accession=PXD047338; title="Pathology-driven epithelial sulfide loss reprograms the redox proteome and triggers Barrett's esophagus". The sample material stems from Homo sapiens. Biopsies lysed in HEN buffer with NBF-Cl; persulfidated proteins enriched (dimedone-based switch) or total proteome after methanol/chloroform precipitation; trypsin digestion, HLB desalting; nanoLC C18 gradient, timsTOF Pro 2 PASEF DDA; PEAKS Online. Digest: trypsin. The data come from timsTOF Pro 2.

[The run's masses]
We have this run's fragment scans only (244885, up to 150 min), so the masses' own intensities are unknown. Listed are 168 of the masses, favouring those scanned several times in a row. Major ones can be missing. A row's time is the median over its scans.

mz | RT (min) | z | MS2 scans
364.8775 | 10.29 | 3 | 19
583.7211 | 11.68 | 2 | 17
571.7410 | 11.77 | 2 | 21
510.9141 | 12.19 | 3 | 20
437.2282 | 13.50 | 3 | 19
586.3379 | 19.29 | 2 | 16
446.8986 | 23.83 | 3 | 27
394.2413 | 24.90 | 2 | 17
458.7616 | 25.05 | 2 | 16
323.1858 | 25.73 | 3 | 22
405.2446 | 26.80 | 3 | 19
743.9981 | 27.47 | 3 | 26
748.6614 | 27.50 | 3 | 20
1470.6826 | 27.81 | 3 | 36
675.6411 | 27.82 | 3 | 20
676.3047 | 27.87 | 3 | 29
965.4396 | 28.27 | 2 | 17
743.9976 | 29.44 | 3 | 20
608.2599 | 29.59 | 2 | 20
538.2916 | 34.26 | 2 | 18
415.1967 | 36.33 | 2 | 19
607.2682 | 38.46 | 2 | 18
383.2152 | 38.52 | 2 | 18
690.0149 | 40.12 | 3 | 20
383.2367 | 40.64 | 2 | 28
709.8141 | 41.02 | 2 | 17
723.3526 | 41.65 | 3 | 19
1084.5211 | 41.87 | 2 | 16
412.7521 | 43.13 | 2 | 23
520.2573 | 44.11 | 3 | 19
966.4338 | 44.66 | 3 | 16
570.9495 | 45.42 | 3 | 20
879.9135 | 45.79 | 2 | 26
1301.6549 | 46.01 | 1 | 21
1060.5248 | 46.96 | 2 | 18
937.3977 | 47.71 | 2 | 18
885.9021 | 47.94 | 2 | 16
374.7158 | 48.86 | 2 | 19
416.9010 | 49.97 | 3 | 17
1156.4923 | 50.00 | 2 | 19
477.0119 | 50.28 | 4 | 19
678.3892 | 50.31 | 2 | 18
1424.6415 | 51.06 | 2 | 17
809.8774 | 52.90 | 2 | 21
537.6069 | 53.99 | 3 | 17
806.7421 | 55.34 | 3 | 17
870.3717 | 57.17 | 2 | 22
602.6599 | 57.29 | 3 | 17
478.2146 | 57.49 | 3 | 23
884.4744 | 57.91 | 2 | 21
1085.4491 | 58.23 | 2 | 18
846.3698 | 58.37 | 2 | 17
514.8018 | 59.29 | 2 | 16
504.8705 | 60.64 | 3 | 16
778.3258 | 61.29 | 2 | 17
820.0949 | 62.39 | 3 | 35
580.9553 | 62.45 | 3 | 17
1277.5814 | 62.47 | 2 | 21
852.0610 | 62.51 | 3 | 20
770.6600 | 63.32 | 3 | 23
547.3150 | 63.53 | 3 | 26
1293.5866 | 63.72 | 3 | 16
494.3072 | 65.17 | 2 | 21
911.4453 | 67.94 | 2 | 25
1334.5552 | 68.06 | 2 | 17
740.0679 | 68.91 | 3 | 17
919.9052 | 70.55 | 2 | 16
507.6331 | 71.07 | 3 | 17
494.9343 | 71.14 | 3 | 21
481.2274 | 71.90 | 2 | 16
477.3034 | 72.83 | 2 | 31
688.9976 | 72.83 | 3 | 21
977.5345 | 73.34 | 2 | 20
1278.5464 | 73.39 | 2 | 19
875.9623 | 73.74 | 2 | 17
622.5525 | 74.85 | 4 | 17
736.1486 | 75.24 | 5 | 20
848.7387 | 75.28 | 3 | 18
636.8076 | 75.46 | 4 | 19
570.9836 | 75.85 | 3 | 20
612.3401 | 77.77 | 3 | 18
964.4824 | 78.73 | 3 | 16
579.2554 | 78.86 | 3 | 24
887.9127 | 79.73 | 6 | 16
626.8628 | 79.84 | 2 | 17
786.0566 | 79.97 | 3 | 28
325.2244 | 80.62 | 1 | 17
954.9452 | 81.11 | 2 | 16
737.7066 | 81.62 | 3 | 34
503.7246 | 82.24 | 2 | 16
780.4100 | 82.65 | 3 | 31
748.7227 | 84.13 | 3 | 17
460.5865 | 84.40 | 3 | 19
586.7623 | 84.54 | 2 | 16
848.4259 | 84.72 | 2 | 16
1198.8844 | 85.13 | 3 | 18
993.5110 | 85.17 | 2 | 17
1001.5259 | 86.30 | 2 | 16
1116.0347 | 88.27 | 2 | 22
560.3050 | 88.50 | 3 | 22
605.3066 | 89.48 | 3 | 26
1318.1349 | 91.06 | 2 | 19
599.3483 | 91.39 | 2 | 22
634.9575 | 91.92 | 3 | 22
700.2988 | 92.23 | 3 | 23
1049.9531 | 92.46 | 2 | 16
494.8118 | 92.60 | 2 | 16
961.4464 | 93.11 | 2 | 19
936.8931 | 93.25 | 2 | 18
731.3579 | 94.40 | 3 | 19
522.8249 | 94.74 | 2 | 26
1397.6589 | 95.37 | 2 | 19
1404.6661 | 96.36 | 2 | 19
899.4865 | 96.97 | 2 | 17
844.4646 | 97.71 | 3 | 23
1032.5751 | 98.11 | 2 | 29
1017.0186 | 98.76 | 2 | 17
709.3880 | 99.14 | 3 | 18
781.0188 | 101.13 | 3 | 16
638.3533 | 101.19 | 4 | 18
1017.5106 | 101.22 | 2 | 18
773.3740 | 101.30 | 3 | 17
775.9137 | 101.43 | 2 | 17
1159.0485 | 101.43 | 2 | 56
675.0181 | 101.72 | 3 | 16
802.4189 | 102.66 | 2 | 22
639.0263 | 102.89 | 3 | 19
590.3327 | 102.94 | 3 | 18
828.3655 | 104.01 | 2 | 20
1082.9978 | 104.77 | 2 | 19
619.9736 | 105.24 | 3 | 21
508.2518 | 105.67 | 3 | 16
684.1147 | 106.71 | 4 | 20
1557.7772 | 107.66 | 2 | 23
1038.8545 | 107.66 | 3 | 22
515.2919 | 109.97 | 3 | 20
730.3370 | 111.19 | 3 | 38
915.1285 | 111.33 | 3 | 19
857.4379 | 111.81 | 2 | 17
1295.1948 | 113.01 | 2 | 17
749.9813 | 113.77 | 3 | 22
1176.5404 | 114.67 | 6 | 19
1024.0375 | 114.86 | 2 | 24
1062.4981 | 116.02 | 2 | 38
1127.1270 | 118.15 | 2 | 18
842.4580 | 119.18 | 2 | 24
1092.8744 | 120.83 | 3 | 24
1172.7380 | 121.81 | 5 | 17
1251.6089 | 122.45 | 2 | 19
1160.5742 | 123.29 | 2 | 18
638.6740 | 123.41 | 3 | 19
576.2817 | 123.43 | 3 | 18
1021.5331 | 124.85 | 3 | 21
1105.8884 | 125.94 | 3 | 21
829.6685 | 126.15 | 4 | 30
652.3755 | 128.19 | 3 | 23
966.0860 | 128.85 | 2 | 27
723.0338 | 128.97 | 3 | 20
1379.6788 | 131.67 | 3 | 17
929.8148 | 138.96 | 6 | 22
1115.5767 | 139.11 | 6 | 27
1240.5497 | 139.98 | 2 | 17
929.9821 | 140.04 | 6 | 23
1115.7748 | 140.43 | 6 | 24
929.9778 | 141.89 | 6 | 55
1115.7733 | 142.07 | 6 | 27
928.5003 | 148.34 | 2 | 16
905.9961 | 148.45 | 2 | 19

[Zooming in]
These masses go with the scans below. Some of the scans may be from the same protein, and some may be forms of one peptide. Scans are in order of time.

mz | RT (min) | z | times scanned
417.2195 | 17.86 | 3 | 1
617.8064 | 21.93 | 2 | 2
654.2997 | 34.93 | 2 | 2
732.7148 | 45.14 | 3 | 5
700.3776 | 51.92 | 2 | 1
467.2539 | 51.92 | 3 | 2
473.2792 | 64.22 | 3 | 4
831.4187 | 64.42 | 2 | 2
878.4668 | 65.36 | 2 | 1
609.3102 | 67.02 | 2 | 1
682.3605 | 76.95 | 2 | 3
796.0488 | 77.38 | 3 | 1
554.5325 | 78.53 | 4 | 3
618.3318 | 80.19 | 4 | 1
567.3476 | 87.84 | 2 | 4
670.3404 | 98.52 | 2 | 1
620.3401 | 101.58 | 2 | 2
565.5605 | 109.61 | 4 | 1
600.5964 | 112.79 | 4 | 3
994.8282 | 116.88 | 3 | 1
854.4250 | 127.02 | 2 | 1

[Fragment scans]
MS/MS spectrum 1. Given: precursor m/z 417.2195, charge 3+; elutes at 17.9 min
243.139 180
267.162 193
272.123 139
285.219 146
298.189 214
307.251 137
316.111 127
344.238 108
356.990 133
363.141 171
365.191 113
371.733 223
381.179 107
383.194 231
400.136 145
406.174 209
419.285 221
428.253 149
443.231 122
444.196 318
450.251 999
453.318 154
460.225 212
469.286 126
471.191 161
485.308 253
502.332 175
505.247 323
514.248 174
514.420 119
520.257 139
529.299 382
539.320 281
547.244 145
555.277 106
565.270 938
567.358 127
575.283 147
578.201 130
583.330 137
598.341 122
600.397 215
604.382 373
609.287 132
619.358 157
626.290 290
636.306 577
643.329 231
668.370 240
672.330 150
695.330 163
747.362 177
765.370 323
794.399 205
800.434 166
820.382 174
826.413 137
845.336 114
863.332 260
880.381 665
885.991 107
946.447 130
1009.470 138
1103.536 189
Top hit: KLKDEADFQR - 95%
From: USP6 N-terminal-like protein (USP6NL, Q92738)
Matched peaks:
m/z 450.251: y3
m/z 565.270: y4
m/z 636.306: y5
m/z 880.381: y7
m/z 485.308: b4
m/z 1103.536: y9-H2O
m/z 668.370: b6-NH3
m/z 316.111: internal-DEA

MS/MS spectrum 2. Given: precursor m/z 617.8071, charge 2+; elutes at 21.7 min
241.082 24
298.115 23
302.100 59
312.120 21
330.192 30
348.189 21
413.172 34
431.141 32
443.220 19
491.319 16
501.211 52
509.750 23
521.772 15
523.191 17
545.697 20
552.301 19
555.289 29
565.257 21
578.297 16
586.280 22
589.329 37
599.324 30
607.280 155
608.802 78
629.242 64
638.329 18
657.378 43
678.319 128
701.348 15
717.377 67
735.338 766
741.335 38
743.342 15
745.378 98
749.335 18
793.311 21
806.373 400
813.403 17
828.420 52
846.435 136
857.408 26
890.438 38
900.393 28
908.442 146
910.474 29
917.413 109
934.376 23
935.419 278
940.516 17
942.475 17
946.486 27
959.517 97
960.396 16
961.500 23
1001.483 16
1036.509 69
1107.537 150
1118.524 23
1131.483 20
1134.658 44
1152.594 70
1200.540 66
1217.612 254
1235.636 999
Top hit: QM(+15.99)IEQLQNSK - 90%
From: Tuftelin (TUFT1, Q9NNX1)
Matched peaks:
m/z 348.189: y3
m/z 589.329: y5
m/z 717.377: y6
m/z 846.435: y7
m/z 959.517: y8
m/z 1001.483: b8
m/z 828.420: y7-H2O
m/z 942.475: y8-NH3
m/z 501.211: b4-NH3
m/z 608.802: prec-H2O++
Probably co-isolated: DGEEAGAYDGPR [z=2] - b3 302.100, b4 431.141, y6 678.319, y9 935.419

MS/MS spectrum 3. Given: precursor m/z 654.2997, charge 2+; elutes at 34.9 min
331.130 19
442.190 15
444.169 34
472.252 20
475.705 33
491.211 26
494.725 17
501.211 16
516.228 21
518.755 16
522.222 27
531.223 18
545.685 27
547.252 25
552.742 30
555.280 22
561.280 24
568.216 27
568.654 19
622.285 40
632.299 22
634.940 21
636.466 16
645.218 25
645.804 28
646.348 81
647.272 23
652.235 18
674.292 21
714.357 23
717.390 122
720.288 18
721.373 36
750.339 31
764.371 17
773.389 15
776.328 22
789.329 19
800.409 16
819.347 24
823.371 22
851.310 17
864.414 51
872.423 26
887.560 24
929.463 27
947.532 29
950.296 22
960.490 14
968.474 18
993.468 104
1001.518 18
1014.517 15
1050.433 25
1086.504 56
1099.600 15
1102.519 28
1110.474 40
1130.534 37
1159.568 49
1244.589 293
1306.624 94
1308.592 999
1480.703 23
Top hit: DAQEM(+15.99)ADSLGVR - 90%
From: Eukaryotic translation initiation factor 5B (EIF5B, O60841)
Matched peaks:
m/z 646.348: y6
m/z 717.390: y7
m/z 864.414: y8
m/z 993.468: y9
m/z 444.169: b4
m/z 929.463: y9-CH4SO
m/z 552.742: y10-NH3++
m/z 645.218: b6-NH3

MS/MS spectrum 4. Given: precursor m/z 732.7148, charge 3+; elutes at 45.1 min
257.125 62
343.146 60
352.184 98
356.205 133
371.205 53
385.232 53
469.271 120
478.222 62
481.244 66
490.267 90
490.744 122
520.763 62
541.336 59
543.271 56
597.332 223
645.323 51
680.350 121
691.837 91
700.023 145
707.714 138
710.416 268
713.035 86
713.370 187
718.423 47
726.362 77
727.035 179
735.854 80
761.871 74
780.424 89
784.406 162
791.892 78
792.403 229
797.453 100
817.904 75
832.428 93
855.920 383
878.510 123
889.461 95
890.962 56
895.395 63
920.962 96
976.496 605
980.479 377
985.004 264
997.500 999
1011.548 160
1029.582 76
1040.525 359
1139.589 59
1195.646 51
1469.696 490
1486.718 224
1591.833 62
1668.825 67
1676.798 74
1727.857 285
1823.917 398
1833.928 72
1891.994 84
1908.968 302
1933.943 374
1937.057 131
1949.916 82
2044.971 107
Top hit: NLQLQLFMAQQEQRRLR and an aluminium ion in place of three protons (+23.958 Da), position not fixed by the fragments - 40%
From: NEDD4-binding protein 3 (N4BP3, O15049), if the peptide is right
Matched peaks:
m/z 1486.718: y11
m/z 1727.857: y13
m/z 985.004: y15++
m/z 469.271: b4
m/z 597.332: b5
m/z 710.416: b6
m/z 1469.696: y11-NH3
m/z 791.892: y12-NH3++
m/z 855.920: y13-NH3++
m/z 1823.917: y14-NH3
m/z 976.496: y15-NH3++
m/z 727.035: prec-NH3+++

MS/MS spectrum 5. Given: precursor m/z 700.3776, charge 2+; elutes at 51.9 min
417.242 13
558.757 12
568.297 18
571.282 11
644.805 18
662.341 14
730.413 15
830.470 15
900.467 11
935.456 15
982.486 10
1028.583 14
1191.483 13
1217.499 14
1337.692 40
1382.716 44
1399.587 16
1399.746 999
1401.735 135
Top hit: VREGEVALEELR - 90%
From: Tuftelin (TUFT1, Q9NNX1)
Matched peaks:
m/z 417.242: y3
m/z 730.413: y6
m/z 571.282: b5
m/z 1399.746: prec

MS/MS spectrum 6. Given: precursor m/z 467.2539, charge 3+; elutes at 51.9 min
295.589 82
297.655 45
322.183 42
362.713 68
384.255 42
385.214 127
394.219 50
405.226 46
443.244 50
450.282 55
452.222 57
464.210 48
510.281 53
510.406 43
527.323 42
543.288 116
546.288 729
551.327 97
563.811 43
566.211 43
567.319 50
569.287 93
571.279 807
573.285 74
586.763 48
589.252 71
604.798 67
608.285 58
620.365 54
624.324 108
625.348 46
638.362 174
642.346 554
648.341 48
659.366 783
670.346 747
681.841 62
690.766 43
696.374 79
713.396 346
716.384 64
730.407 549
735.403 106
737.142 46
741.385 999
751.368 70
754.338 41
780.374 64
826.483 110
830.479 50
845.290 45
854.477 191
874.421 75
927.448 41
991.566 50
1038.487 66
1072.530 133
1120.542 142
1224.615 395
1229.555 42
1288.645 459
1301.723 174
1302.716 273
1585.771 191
Top hit: VREGEVALEELR - 90%
From: Tuftelin (TUFT1, Q9NNX1)
Matched peaks:
m/z 546.288: y4
m/z 659.366: y5
m/z 730.407: y6
m/z 385.214: b3
m/z 571.279: b5
m/z 670.346: b6
m/z 741.385: b7
m/z 854.477: b8
m/z 642.346: y5-NH3
m/z 604.798: b11-NH3++
m/z 543.288: a5

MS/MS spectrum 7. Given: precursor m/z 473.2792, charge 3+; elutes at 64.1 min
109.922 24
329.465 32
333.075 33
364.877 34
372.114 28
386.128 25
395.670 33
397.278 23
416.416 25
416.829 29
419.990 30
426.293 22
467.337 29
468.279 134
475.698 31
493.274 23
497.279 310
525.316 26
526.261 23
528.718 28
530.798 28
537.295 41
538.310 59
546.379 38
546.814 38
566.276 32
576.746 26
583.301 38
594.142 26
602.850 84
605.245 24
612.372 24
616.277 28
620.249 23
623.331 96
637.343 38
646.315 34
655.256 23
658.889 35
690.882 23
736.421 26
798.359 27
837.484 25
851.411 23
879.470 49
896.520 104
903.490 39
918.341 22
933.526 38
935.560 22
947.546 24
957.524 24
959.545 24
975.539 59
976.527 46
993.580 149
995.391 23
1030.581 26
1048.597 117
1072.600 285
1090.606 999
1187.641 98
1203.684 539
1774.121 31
Top hit: TLLPPSLLDHRR - 99%
From: Sulfotransferase 2B1 (SULT2B1, O00204)
Matched peaks:
m/z 468.279: y3
m/z 583.301: y4
m/z 497.279: y8++
m/z 1090.606: y9
m/z 1203.684: y10
m/z 658.889: y11++
m/z 566.276: y4-NH3
m/z 879.470: y7-NH3
m/z 975.539: y8-H2O
m/z 976.527: y8-NH3
m/z 1072.600: y9-H2O
m/z 537.295: y9-NH3++
m/z 623.331: internal-PPSLLD

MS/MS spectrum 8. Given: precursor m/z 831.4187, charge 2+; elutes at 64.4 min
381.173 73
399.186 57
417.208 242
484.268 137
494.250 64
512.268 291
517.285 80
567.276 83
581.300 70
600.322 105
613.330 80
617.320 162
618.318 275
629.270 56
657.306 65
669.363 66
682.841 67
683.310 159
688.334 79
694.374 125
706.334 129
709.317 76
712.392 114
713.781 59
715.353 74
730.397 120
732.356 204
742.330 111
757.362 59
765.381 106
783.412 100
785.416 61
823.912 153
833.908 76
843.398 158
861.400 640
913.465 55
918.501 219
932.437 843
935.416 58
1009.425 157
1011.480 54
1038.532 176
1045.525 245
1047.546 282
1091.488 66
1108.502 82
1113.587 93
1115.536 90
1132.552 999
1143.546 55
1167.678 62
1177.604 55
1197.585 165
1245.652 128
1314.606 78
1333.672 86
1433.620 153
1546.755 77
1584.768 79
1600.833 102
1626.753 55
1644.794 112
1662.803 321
Top hit: SLESISLAENTQDVR - 99%
From: Sulfotransferase 2B1 (SULT2B1, O00204)
Matched peaks:
m/z 618.318: y5
m/z 732.356: y6
m/z 861.400: y7
m/z 932.437: y8
m/z 1045.525: y9
m/z 1132.552: y10
m/z 1245.652: y11
m/z 617.320: b6
m/z 730.397: b7
m/z 843.398: y7-H2O
m/z 1115.536: y10-NH3
m/z 399.186: b4-H2O
m/z 512.268: b5-H2O
m/z 712.392: b7-H2O
m/z 783.412: b8-H2O

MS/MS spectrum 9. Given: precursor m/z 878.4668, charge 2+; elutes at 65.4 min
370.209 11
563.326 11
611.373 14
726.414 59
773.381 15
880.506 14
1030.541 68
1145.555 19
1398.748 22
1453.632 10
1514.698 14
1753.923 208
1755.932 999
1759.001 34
Top hit: IAGQLKDPGTPDQFLR - 90%
From: Sulfotransferase 2B1 (SULT2B1, O00204)
Matched peaks:
m/z 563.326: y4
m/z 1030.541: y9
m/z 1145.555: y10
m/z 370.209: b4
m/z 726.414: b7
m/z 880.506: b9
m/z 1755.932: prec

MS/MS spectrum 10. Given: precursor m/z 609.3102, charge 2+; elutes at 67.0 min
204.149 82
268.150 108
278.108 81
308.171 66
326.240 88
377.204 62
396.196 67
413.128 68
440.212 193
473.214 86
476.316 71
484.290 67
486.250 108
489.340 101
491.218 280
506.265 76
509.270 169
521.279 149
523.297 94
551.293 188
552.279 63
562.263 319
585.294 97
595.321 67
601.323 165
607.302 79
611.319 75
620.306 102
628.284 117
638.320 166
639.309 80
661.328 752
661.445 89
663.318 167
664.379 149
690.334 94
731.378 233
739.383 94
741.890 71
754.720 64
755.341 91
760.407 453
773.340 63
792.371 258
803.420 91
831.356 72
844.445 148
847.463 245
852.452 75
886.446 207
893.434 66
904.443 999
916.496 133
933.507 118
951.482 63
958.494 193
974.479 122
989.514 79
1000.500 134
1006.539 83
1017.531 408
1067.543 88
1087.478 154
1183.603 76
Top hit: EALGSVVAHSTF - 99%
From: Sulfotransferase 2B1 (SULT2B1, O00204)
Matched peaks:
m/z 491.218: y4
m/z 562.263: y5
m/z 661.328: y6
m/z 760.407: y7
m/z 904.443: y9
m/z 1017.531: y10
m/z 509.270: y10++
m/z 951.482: b10
m/z 473.214: y4-H2O
m/z 886.446: y9-H2O
m/z 440.212: b5-H2O
m/z 308.171: internal-VAH

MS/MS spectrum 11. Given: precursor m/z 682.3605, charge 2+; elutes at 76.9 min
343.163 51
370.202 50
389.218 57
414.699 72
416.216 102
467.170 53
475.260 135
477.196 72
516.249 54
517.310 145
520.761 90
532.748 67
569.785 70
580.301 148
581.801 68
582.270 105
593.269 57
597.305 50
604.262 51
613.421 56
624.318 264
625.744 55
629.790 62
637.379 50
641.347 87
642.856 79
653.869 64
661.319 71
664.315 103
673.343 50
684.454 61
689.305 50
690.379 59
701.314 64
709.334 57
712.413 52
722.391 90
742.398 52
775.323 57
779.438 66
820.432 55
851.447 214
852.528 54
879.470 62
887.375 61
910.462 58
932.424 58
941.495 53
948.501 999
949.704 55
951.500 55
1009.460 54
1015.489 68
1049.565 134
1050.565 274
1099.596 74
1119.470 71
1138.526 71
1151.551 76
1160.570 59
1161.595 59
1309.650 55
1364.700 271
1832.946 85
Top hit: VSQTPESLDFLK - 90%
From: Unconventional myosin-Ie (MYO1E, Q12965)
Matched peaks:
m/z 851.447: y7
m/z 948.501: y8
m/z 1049.565: y9
m/z 416.216: b4
m/z 1160.570: y10-NH3
m/z 580.301: y10-H2O++
m/z 624.318: y11-NH3++
m/z 673.343: prec-H2O++

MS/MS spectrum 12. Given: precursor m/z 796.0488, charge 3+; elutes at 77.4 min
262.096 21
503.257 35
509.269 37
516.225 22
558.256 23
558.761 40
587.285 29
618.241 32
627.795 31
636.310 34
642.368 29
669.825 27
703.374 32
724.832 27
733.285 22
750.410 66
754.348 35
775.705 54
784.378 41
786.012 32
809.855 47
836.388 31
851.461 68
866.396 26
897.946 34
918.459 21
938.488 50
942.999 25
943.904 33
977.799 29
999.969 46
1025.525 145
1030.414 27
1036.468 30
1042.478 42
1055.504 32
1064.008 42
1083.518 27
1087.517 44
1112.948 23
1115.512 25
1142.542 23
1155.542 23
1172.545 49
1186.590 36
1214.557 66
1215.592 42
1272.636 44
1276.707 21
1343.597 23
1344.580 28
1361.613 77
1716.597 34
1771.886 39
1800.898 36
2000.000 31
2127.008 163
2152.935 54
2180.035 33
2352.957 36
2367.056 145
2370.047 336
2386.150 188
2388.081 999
Top hit: QRFPLGGDDEVM(+15.99)SSTLQQFSK - 90%
From: DCC-interacting protein 13-alpha (APPL1, Q9UKG1)
Matched peaks:
m/z 509.269: y4
m/z 750.410: y6
m/z 851.461: y7
m/z 938.488: y8
m/z 1025.525: y9
m/z 1172.545: y10
m/z 636.310: y11++
m/z 642.368: b5
m/z 1115.512: b10
m/z 558.256: b10++
m/z 1214.557: b11
m/z 1361.613: b12
m/z 724.832: b13++
m/z 1155.542: y10-NH3
m/z 627.795: y11-NH3++
m/z 1042.478: y19-H2O++
m/z 1343.597: b12-H2O
m/z 1344.580: b12-NH3
m/z 809.855: b15-H2O++
m/z 866.396: b16-H2O++
m/z 1087.517: a10

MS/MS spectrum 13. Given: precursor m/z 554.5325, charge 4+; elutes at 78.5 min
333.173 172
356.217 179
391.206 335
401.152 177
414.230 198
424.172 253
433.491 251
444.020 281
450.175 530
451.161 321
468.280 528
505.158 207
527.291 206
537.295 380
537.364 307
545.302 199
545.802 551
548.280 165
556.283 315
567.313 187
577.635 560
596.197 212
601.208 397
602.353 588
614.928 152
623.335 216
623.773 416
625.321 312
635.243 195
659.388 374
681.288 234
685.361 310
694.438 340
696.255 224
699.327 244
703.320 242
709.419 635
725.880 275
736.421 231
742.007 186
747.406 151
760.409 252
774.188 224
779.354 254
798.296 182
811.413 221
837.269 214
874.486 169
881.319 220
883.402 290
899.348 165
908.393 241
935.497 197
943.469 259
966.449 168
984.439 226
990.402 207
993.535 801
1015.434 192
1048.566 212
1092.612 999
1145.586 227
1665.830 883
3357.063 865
Top hit: ANTM(+15.99)SNYTLLPPSLLDHRR - 90%
From: Sulfotransferase 2B1 (SULT2B1, O00204)
Matched peaks:
m/z 468.280: y3
m/z 545.802: y9++
m/z 602.353: y10++
m/z 709.419: y12++
m/z 635.243: b6
m/z 798.296: b7
m/z 899.348: b8
m/z 537.295: y9-NH3++

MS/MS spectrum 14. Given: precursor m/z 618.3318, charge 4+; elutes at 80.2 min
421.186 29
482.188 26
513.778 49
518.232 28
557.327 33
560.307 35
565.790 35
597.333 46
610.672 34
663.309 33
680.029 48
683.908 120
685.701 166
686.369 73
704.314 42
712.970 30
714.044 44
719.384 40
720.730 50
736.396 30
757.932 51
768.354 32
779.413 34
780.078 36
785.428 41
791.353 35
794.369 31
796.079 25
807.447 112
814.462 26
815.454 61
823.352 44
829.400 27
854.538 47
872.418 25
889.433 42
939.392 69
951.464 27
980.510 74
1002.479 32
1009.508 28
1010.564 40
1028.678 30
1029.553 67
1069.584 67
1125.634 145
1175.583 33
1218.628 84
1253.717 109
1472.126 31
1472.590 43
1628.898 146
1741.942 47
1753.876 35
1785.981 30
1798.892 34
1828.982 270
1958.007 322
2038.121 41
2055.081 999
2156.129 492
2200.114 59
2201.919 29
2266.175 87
Compared with scan 11, this peptide measures about 1106.59 Da heavier. Shifted by that mass: that scan's y7 to 1958.007 (y18 here), y8 to 2055.081 (y19 here), y9 to 2156.129 (y20 here).
Top hit: VSQTPESLDFLKVPDQGAAGVRR - 99%
From: Unconventional myosin-Ie (MYO1E, Q12965)
Matched peaks:
m/z 814.462: y8
m/z 513.778: y10++
m/z 1125.634: y11
m/z 1253.717: y12
m/z 683.908: y13++
m/z 1628.898: y15
m/z 1741.942: y16
m/z 1828.982: y17
m/z 1958.007: y18
m/z 2055.081: y19
m/z 685.701: y19+++
m/z 2156.129: y20
m/z 719.384: y20+++
m/z 1009.508: y10-NH3
m/z 1069.584: y20-H2O++
m/z 2266.175: y21-H2O

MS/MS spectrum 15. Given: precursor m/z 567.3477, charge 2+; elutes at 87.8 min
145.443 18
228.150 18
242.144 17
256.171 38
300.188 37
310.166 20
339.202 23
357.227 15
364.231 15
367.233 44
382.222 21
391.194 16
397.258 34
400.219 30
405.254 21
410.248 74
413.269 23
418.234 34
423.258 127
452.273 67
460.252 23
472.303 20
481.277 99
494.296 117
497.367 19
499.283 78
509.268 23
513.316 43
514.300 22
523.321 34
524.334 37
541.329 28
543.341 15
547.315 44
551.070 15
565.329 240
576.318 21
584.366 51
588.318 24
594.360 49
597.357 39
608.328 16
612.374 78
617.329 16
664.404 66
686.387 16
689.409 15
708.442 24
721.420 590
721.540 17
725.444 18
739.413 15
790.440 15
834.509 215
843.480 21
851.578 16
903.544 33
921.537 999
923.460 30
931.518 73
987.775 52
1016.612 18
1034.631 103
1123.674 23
Top hit: VLSLGVAALYK - 99%
From: Cytochrome c oxidase subunit 6C (COX6C, P09669)
Matched peaks:
m/z 423.258: y3
m/z 494.296: y4
m/z 565.329: y5
m/z 664.404: y6
m/z 721.420: y7
m/z 834.509: y8
m/z 921.537: y9
m/z 1034.631: y10
m/z 300.188: b3
m/z 413.269: b4
m/z 903.544: y9-H2O
m/z 452.273: y9-H2O++
m/z 1016.612: y10-H2O

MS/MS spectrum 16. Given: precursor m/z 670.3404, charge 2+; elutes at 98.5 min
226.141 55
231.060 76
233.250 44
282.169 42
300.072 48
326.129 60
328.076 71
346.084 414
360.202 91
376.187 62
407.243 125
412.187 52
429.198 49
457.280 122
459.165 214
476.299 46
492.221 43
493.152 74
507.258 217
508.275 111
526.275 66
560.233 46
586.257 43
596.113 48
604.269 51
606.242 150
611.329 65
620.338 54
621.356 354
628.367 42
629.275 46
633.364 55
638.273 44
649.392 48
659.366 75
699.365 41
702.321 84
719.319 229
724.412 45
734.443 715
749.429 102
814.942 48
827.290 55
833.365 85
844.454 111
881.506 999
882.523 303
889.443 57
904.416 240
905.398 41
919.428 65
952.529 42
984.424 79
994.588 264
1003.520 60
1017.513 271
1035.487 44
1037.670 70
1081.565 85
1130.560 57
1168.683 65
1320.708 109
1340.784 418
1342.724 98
Top hit: DDDIFIITYPK - 99%
From: Sulfotransferase 2B1 (SULT2B1, O00204)
Matched peaks:
m/z 508.275: y4
m/z 621.356: y5
m/z 734.443: y6
m/z 881.506: y7
m/z 994.588: y8
m/z 231.060: b2
m/z 346.084: b3
m/z 459.165: b4
m/z 606.242: b5
m/z 719.319: b6
m/z 328.076: b3-H2O
m/z 376.187: internal-DIF

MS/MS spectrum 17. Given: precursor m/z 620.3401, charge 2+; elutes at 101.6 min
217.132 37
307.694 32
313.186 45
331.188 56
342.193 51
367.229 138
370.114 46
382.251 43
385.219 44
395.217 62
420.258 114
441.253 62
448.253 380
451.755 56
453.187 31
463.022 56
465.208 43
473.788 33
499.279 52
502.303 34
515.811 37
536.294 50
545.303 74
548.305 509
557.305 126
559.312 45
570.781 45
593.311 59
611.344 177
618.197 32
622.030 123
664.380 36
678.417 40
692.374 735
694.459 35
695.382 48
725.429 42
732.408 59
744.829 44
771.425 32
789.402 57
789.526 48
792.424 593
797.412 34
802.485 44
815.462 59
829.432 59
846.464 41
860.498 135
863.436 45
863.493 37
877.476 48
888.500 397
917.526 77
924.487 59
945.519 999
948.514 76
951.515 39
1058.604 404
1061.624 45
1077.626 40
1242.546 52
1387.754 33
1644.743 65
Top hit: YKGVPFPVGLY - 99%
From: Sulfotransferase 2B1 (SULT2B1, O00204)
Matched peaks:
m/z 548.305: y5
m/z 695.382: y6
m/z 792.424: y7
m/z 948.514: y9
m/z 448.253: b4
m/z 545.303: b5
m/z 692.374: b6
m/z 395.217: b7++
m/z 888.500: b8
m/z 945.519: b9
m/z 1058.604: b10
m/z 771.425: b7-H2O
m/z 420.258: a4
m/z 664.380: a6
m/z 860.498: a8
m/z 917.526: a9
m/z 611.344: prec-H2O++

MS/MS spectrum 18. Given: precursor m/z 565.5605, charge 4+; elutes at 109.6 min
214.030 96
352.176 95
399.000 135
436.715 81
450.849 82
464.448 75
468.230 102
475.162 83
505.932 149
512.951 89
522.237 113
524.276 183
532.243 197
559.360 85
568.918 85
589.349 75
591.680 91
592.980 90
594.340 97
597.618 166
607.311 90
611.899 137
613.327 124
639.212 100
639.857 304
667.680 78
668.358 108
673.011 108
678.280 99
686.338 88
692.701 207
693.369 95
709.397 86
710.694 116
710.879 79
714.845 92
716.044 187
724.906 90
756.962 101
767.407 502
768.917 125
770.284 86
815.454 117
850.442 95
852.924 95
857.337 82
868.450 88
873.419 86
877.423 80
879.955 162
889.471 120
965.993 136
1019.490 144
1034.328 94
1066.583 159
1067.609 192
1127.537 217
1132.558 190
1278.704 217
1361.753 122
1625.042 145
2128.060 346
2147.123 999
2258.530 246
Top hit: IAGQLKDPGTPDQFLRDFLK - 60%
From: Sulfotransferase 2B1 (SULT2B1, O00204), if the peptide is right
Matched peaks:
m/z 1278.704: y10
m/z 639.857: y10++
m/z 767.407: y13++
m/z 592.980: y15+++
m/z 716.044: y19+++
m/z 879.955: y15-H2O++
m/z 709.397: b7-NH3

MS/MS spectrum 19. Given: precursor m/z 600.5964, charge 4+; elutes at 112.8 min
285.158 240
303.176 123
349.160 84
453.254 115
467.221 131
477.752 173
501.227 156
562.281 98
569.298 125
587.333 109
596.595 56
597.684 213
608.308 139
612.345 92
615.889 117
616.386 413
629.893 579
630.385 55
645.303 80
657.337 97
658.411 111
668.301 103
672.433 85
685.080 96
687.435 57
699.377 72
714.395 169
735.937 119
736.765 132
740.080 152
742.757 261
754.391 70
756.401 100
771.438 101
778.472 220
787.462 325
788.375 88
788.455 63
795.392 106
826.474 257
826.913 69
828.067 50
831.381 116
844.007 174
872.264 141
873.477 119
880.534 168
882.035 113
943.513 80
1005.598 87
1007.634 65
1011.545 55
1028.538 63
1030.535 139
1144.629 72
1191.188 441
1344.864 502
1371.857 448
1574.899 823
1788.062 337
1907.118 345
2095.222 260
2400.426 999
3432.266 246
Top hit: RQGGLGPIRIPLLSDLTHQISK - 90%
From: Peroxiredoxin-4 (PRDX4, Q13162)
Matched peaks:
m/z 612.345: y5
m/z 826.474: y7
m/z 1028.538: y9
m/z 285.158: b6++
m/z 629.893: b12++
m/z 1371.857: b13
m/z 787.462: b15++
m/z 844.007: b16++
m/z 1788.062: b17
m/z 778.472: b15-H2O++
m/z 1907.118: b18-H2O
m/z 467.221: internal-DLTH

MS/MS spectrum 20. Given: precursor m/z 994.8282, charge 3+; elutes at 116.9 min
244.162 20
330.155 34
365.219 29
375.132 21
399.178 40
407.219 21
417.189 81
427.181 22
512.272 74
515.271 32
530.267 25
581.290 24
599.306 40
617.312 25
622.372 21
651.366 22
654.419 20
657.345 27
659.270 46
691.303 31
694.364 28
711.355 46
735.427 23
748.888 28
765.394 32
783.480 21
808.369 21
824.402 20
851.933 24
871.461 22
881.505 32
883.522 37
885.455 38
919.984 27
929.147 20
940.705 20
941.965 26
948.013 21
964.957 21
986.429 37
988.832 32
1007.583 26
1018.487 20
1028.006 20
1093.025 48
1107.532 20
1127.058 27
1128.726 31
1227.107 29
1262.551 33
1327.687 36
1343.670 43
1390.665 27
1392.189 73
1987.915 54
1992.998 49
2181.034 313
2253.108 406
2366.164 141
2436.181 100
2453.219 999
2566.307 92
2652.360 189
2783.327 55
Relative to scan 8, this peptide measures about 1320.64 Da heavier. Shared peaks include scan 8's b6. Shifted by that mass: that scan's y8 to 2253.108 (y19 here), y9 to 2366.164 (y20 here), y10 to 2453.219 (y21 here), y11 to 2566.307 (y22 here).
Top hit: SLESISLAENTQDVRDDDIFIITYPK - 60%
From: Sulfotransferase 2B1 (SULT2B1, O00204), if the peptide is right
Matched peaks:
m/z 244.162: y2
m/z 881.505: y7
m/z 2253.108: y19
m/z 1127.058: y19++
m/z 2366.164: y20
m/z 2453.219: y21
m/z 1227.107: y21++
m/z 2566.307: y22
m/z 617.312: b6
m/z 1018.487: y17-NH3++
m/z 2436.181: y21-NH3
m/z 512.272: b5-H2O
m/z 599.306: b6-H2O
m/z 986.429: b18-NH3++
m/z 988.832: prec-H2O+++

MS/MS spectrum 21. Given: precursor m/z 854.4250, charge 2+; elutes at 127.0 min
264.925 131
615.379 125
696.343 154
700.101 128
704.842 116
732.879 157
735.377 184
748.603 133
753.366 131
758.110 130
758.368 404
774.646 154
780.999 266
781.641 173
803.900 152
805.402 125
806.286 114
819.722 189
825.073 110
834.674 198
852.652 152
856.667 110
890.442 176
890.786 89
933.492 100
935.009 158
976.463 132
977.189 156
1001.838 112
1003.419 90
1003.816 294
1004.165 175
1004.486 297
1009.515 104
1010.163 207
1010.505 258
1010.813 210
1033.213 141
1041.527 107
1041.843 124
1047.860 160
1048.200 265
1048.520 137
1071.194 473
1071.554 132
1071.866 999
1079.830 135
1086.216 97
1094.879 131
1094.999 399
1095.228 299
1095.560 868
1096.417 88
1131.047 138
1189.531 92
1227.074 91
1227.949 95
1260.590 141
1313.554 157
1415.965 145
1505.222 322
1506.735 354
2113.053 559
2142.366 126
Top hit: unidentified

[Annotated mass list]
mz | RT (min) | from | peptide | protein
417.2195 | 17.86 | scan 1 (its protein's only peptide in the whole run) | KLKDEADFQR | USP6NL (rests on one peptide)
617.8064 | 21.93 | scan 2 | QM(+15.99)IEQLQNSK | TUFT1
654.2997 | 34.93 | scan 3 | DAQEM(+15.99)ADSLGVR | EIF5B
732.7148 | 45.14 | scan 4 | NLQLQLFMAQQEQRRLR + an aluminium ion in place of three protons (+23.958 Da) (site open) (only a guess) | N4BP3, if the peptide is right
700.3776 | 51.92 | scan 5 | VREGEVALEELR | TUFT1
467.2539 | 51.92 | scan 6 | VREGEVALEELR | TUFT1
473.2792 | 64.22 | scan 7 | TLLPPSLLDHRR | SULT2B1
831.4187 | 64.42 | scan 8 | SLESISLAENTQDVR | SULT2B1
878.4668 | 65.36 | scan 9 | IAGQLKDPGTPDQFLR | SULT2B1
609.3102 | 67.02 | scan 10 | EALGSVVAHSTF | SULT2B1
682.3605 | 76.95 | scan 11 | VSQTPESLDFLK | MYO1E
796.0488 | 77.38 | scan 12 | QRFPLGGDDEVM(+15.99)SSTLQQFSK | APPL1
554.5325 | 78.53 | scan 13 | ANTM(+15.99)SNYTLLPPSLLDHRR | SULT2B1
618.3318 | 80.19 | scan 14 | VSQTPESLDFLKVPDQGAAGVRR | MYO1E
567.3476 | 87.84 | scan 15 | VLSLGVAALYK | COX6C
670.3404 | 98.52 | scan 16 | DDDIFIITYPK | SULT2B1
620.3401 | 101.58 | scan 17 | YKGVPFPVGLY | SULT2B1
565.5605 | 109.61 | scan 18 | IAGQLKDPGTPDQFLRDFLK (uncertain) | SULT2B1, if the peptide is right
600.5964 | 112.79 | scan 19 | RQGGLGPIRIPLLSDLTHQISK | PRDX4
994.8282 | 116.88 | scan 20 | SLESISLAENTQDVRDDDIFIITYPK (uncertain) | SULT2B1, if the peptide is right
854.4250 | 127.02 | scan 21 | unassigned | -

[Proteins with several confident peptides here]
- Scans 2, 5 and 6: 2 peptides of Tuftelin (TUFT1, Q9NNX1). These scans cover residues 250-261 and 304-313 of its 390 residues.
- Scans 7, 8, 9, 10, 13, 16 and 17: 7 peptides of Sulfotransferase 2B1 (SULT2B1, O00204). These scans cover residues 34-70, 162-177, 235-246 and 251-269 of its 365 residues. Scans 18 and 20 may belong here too.
- Scans 11 and 14: 2 peptides of Unconventional myosin-Ie (MYO1E, Q12965). These scans cover residues 1008-1030 of its 1108 residues.